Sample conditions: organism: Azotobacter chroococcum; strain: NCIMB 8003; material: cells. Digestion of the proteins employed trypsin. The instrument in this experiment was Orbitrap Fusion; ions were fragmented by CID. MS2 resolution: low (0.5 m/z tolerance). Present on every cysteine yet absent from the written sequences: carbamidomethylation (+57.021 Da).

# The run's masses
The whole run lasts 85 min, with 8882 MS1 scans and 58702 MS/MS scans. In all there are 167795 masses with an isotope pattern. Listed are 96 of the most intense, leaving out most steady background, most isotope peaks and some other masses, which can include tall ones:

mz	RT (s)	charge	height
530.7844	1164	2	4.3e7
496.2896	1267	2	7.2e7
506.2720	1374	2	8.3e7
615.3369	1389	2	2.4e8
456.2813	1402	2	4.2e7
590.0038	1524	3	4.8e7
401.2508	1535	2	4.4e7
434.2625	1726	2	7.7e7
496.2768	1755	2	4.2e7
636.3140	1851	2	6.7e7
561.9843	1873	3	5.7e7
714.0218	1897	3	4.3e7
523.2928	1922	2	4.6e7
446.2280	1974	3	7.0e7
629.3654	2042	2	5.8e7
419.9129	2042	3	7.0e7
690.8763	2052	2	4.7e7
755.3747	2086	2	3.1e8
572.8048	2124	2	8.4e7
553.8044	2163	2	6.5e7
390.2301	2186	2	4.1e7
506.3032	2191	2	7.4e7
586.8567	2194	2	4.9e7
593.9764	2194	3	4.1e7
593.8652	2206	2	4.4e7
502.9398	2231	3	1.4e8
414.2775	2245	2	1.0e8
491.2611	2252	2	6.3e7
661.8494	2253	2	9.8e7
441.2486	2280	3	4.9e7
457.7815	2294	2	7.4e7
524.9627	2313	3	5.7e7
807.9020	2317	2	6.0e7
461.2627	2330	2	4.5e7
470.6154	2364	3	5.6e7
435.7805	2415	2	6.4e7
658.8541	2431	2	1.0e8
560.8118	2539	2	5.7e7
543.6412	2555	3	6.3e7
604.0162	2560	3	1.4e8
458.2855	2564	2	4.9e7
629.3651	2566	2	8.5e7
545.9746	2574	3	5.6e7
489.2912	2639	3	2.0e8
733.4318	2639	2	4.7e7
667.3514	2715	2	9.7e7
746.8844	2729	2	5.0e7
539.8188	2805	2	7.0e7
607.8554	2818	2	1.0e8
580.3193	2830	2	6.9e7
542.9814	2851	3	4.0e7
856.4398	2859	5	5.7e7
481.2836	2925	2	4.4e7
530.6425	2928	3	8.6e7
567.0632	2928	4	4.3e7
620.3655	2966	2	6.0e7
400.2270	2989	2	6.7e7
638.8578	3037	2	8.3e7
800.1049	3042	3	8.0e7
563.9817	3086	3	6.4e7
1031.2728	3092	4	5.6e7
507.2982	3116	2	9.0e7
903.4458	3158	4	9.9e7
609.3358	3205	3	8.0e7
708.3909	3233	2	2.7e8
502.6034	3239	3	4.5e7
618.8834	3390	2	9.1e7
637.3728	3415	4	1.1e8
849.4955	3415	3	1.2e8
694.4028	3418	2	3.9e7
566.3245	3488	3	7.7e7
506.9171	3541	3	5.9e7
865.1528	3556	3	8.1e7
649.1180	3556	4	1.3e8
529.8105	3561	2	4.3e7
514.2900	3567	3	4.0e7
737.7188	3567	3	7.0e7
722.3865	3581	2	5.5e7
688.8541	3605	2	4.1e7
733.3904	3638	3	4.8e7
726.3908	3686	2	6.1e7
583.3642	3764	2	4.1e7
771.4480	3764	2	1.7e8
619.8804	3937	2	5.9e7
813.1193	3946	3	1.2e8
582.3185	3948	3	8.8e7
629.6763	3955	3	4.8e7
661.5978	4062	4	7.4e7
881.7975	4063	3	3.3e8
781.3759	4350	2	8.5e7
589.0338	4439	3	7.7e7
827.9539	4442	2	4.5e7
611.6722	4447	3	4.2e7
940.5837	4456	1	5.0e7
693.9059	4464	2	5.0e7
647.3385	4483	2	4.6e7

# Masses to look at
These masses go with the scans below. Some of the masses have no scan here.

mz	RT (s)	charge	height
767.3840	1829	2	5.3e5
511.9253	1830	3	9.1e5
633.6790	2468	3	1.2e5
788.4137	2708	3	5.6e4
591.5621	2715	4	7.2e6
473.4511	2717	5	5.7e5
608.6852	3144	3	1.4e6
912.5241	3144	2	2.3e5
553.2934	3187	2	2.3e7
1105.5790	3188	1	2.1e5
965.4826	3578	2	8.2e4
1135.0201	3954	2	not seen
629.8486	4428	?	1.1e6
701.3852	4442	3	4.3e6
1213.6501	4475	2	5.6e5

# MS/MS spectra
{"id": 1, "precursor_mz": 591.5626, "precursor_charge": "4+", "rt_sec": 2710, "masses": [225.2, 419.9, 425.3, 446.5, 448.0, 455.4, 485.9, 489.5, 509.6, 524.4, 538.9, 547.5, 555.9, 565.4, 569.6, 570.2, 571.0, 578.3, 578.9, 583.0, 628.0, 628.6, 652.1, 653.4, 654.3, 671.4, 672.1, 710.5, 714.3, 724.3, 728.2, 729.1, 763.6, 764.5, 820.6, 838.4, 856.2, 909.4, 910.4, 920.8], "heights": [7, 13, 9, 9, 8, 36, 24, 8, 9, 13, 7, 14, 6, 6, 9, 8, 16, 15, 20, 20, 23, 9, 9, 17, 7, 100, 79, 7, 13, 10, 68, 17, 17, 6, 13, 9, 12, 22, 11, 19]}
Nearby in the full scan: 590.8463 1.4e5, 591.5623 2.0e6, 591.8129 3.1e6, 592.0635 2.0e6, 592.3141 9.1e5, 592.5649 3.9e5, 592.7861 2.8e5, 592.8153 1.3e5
What each peak is:
671.4	y12^2
728.2	y13^2
455.4	b9^2
485.9	y13^3
628.0	y11^2
909.4	b9
920.8	y17^2 or b18^2
763.6	y14^2
653.4	y5 or b6
571.0	y16^3 or b17^3
547.5	y15^3
524.4	y4
419.9	b8^2
820.6	y15^2
856.2	y16^2 or b17^2
910.4	b9 iso1
724.3	b7
838.4	b8
425.3	y3
509.6	y14^3
489.5	b14^3
448.0	y12^3
225.2	b2
710.5	y6
Peptide: SHDALEANALSVEKSTGEVHLR
Match confidence: very strong, 99%
Other contenders: none in contention

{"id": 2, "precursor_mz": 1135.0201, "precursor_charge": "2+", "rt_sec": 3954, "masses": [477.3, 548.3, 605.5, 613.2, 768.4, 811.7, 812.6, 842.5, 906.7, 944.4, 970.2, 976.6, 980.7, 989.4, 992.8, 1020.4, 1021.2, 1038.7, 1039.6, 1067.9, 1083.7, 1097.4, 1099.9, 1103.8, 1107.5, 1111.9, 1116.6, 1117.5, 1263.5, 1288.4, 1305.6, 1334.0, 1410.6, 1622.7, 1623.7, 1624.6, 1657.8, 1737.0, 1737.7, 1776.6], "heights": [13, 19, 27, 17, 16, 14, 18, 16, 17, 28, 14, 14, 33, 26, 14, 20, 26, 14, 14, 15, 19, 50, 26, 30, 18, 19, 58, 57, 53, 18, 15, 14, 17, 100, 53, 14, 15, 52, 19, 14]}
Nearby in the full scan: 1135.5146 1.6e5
What each peak is:
1622.7	y15
1116.6	y11
1623.7	y15 iso1
1263.5	y12
1737.0	y16
605.5	y7
989.4	b9-NH3
548.3	y6
1410.6	y13
768.4	y8
842.5	b8-NH3
811.7	y15^2
477.3	y5
Peptide: QLAGYNPDFFSCTYGAGGSTR
Match confidence: strong, 90%
Other contenders: none in contention

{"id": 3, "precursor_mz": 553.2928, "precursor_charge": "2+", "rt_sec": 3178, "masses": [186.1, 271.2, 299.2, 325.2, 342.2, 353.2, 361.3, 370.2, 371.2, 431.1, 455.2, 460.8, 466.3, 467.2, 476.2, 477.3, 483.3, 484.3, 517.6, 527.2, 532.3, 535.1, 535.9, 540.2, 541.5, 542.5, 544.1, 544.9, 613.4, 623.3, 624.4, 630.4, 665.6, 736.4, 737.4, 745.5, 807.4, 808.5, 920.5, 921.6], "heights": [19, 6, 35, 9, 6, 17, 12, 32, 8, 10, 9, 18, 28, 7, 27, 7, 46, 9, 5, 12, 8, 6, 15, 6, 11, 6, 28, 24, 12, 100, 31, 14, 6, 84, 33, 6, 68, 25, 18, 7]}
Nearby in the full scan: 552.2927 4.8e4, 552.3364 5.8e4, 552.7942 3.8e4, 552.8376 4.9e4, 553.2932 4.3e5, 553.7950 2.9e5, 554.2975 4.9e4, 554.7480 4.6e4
What each peak is:
623.3	y5
736.4	y6
807.4	y7
483.3	b5
299.2	b3
737.4	y6 iso1
370.2	b4
624.4	y5 iso1
466.3	b5-NH3
544.1	p-H2O^2
476.2	y4
808.5	y7 iso1
186.1	b2
920.5	y8
460.8	y8^2
353.2	b4-NH3
630.4	b6
361.3	y3
613.4	b6-NH3
484.3	b5 iso1
371.2	b4 iso1
477.3	y4 iso1
921.6	y8 iso1
467.2	b5-NH3 iso1
745.5	b7
342.2	a4
271.2	a3
Peptide: ANLALFDGER
Match confidence: very strong, 99%
Other contenders: none in contention

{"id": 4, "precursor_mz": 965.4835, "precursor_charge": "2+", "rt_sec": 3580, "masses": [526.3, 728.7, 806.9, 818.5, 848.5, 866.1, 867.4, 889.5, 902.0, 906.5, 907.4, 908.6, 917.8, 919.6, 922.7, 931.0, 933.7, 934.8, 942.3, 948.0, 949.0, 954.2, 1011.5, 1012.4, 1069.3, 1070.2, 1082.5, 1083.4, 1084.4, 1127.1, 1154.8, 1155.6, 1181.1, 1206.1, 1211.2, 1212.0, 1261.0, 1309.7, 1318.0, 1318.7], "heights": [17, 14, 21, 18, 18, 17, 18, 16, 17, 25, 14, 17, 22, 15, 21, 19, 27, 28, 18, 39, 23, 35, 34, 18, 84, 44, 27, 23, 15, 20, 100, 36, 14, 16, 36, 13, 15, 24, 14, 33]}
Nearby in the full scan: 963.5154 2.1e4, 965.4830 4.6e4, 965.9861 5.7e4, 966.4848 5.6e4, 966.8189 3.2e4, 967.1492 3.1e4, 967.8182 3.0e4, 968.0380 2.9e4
What each peak is:
1011.5	y10
1082.5	y11
1309.7	y13
1083.4	y11 iso1
1012.4	y10 iso1
867.4	y8
848.5	b8
919.6	b9
Peptide: SLSSVFNIAGSGM[Oxidation]SAQTTR
Match confidence: strong, 90%
Other contenders: none in contention

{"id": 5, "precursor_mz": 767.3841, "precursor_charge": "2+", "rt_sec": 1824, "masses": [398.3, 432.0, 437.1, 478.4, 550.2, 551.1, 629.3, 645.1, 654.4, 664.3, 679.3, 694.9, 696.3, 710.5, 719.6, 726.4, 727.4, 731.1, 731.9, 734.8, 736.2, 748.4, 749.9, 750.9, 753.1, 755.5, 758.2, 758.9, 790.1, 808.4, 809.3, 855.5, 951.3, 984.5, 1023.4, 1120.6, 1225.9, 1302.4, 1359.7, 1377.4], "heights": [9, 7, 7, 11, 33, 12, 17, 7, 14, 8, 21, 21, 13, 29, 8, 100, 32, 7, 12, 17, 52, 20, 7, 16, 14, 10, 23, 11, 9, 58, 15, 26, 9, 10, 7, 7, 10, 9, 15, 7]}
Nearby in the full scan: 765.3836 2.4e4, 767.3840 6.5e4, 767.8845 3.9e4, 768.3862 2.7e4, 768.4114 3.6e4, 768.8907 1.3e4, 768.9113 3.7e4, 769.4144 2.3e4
What each peak is:
726.4	b7
808.4	y8
550.2	y6
727.4	b7 iso1
855.5	b8
758.2	p-H2O^2
679.3	y7
1359.7	b14
809.3	y8 iso1
696.3	y13^2
731.9	y14^2
551.1	y6 iso1
984.5	b9
398.3	b4
1023.4	b10-H2O
Peptide: AAVRNVDEEGGGFGR
Match confidence: very strong, 99%
Other contenders: none in contention

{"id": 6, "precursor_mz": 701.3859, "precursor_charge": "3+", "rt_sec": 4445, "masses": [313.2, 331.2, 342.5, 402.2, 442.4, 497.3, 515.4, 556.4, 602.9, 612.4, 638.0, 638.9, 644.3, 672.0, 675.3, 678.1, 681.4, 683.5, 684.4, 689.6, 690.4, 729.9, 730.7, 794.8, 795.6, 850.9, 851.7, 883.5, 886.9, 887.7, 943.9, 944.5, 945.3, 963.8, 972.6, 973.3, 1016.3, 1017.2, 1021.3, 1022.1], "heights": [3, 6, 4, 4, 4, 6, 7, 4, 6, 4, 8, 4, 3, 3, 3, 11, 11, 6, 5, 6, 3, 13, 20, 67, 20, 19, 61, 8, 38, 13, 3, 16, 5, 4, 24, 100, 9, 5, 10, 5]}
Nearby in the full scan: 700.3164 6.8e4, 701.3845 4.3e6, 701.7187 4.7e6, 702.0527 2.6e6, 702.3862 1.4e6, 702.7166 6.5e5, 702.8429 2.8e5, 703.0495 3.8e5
What each peak is:
794.8	y14^2 or b16^2
886.9	y16^2
972.6	y18^2
850.9	b17^2 or y15^2
729.9	y13^2
678.1	y19^3
1016.3	y19^2
638.0	y11^2
683.5	y6
331.2	b4
342.5	y6^2
612.4	y5
556.4	y10^2
644.3	b7
313.2	b4-H2O
Peptide: ASGDALEAIYAELDAPIVRK
Match confidence: very strong, 99%
Other contenders: none in contention

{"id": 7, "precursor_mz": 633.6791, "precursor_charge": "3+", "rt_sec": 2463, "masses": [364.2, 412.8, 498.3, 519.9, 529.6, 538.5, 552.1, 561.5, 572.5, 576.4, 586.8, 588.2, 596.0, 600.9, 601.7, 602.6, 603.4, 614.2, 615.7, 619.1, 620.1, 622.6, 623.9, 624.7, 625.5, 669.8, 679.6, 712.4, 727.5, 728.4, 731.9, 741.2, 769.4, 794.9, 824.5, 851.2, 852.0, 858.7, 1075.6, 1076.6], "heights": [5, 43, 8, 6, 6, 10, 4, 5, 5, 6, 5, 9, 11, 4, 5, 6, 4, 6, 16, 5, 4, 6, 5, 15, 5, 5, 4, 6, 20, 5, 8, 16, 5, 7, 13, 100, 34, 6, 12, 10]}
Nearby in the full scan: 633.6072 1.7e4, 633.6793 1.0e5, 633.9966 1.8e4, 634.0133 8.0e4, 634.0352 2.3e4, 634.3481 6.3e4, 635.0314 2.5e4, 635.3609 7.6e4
What each peak is:
851.2	y16^2
412.8	y8^2
727.5	y7
741.2	y14^2
824.5	y8
1075.6	b10
538.5	b10^2
1076.6	b10 iso1
731.9	y14-H2O^2
498.3	y4-H2O
728.4	y7 iso1
364.2	y7^2
586.8	b11^2
Peptide: VVGYTKDTPNPPGGEIVR
Match confidence: strong, 90%
Other contenders: none in contention

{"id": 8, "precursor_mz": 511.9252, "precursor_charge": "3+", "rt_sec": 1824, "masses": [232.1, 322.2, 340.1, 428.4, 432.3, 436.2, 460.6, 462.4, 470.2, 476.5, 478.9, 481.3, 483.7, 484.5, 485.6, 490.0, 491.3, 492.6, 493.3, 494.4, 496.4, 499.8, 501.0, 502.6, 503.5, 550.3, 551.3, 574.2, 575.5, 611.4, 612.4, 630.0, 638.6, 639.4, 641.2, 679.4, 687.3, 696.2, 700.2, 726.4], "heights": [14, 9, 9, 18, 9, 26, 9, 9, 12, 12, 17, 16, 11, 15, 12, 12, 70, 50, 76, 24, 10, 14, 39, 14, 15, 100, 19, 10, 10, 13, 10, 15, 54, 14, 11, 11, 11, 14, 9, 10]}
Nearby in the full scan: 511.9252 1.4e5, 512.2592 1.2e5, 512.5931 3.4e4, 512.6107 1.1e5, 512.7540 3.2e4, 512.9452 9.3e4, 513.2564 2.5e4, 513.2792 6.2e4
The same neutral mass as scan 5, in a different charge state and at about the same time. Shared peaks include scan 5's b7, y6, y7 and y13^2.
What each peak is:
550.3	y6
493.3	y5
492.6	b9^2
436.2	y4
494.4	y5 iso1
551.3	y6 iso1
428.4	b8^2
232.1	y2
696.2	y13^2
611.4	b6
679.4	y7
726.4	b7
462.4	y9^2
340.1	y7^2
Peptide: AAVRNVDEEGGGFGR
Match confidence: very strong, 99%
Other contenders: none in contention

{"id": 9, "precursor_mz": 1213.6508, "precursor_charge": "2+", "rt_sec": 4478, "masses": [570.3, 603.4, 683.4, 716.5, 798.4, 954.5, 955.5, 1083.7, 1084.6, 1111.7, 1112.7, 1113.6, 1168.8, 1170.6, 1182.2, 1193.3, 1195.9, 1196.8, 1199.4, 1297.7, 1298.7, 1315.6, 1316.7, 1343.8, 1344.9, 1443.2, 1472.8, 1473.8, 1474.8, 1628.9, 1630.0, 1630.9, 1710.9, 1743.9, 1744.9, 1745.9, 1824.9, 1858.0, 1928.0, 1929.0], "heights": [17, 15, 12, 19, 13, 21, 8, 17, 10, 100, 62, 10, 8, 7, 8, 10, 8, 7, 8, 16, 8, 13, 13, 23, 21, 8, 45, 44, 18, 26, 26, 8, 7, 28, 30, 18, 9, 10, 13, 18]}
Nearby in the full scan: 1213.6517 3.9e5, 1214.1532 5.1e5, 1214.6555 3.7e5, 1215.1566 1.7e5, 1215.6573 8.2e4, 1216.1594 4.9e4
What each peak is:
1111.7	y10
1112.7	y10 iso1
1472.8	y13
1473.8	y13 iso1
1744.9	y16 iso1
1743.9	y16
1628.9	y15
1630.0	y15 iso1
1343.8	y12
954.5	b10
1344.9	y12 iso1
716.5	y6
1929.0	y18 iso1
570.3	b6
1297.7	b13-H2O
603.4	y5
1928.0	y18
798.4	b8
1315.6	b13
1316.7	b13 iso1
683.4	b7
955.5	b10 iso1
1710.9	b17
Peptide: NGDIVAIDGVEMTPAQVLTQLNK
Match confidence: strong, 90%
Other contenders: none in contention

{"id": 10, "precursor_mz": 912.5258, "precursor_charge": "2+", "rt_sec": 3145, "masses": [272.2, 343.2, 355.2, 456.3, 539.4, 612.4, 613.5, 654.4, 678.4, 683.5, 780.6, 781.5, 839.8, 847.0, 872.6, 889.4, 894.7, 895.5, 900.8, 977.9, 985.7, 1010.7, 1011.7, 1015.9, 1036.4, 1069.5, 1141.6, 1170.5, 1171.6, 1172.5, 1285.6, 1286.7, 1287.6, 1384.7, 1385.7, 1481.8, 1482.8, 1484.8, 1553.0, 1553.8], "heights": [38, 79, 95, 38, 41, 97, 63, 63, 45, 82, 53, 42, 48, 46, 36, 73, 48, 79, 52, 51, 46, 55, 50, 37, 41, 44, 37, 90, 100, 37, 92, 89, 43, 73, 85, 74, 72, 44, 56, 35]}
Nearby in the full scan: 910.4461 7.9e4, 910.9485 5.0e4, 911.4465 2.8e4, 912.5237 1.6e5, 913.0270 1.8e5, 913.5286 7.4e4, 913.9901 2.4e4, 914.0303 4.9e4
What each peak is:
612.4	y6
1285.6	y13
1170.5	y12
1286.7	y13 iso1
683.5	y7
343.2	y3
1481.8	b15
1384.7	y14
1482.8	b15 iso1
654.4	b6
1553.0	b16
1010.7	y11
539.4	b5
272.2	y2
456.3	y4
1141.6	b11
1553.8	b16 iso1
Peptide: LKVVVDCGNGVAGVIAPR
Match confidence: very strong, 99%
Other contenders: none in contention

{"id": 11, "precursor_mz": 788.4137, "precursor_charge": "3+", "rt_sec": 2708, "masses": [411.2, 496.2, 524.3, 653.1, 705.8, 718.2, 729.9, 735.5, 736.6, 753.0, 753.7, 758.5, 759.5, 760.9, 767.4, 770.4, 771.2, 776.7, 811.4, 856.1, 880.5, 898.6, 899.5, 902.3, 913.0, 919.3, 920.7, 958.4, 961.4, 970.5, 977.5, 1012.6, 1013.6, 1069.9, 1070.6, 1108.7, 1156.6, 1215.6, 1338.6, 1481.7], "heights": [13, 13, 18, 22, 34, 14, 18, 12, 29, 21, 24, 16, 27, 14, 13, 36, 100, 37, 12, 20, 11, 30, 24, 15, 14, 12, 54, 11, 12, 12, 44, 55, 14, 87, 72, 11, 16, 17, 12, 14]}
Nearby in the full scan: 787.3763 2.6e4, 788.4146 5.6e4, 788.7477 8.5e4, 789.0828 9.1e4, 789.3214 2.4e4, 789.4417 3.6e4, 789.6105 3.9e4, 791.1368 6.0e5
What each peak is:
1069.9	y20^2
1012.6	y19^2
920.7	y17^2 or b18^2
977.5	y18^2
776.7	b15^2
898.6	y8
759.5	y21^3
653.1	b6 or y5
856.1	y16^2 or b17^2
524.3	y4 or b5
411.2	b4
496.2	a5
970.5	b19^2
811.4	y7
880.5	y8-H2O
Peptide: SHDALEANALSVEKSTGEVHLR
Match confidence: strong, 90%
Other contenders: none in contention

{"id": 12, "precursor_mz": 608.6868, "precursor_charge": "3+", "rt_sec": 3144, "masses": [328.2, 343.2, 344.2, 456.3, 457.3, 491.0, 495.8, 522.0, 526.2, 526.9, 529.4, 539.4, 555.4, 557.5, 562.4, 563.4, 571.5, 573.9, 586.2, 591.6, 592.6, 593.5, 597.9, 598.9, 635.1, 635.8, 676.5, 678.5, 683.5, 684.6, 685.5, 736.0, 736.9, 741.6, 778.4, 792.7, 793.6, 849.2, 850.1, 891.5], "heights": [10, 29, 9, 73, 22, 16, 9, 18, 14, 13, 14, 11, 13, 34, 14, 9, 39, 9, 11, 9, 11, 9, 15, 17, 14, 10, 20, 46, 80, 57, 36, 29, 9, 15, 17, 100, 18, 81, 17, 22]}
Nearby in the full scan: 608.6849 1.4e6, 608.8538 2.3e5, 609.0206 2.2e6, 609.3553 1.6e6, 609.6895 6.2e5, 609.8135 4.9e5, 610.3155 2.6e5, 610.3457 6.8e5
The same neutral mass as scan 10, at another charge and at about the same time. Recurring here: that scan's b5, y3, y4 and y7.
What each peak is:
683.5	y7
456.3	y4
571.5	b11^2
343.2	y3
457.3	y4 iso1
522.0	b10^2
741.6	b15^2
555.4	y5
586.2	y12^2
539.4	b5
635.8	b13^2
Peptide: LKVVVDCGNGVAGVIAPR
Match confidence: strong, 90%
Other contenders: none in contention

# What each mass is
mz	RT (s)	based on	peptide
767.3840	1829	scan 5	AAVRNVDEEGGGFGR
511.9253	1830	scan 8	AAVRNVDEEGGGFGR
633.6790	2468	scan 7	VVGYTKDTPNPPGGEIVR
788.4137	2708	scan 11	SHDALEANALSVEKSTGEVHLR
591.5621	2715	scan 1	SHDALEANALSVEKSTGEVHLR
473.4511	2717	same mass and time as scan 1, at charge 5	SHDALEANALSVEKSTGEVHLR
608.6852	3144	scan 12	LKVVVDCGNGVAGVIAPR
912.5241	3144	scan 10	LKVVVDCGNGVAGVIAPR
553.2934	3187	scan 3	ANLALFDGER
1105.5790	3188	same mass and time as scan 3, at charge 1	ANLALFDGER
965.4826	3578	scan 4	SLSSVFNIAGSGM[Oxidation]SAQTTR
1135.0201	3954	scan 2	QLAGYNPDFFSCTYGAGGSTR
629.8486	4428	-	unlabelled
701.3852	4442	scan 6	ASGDALEAIYAELDAPIVRK
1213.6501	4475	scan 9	NGDIVAIDGVEMTPAQVLTQLNK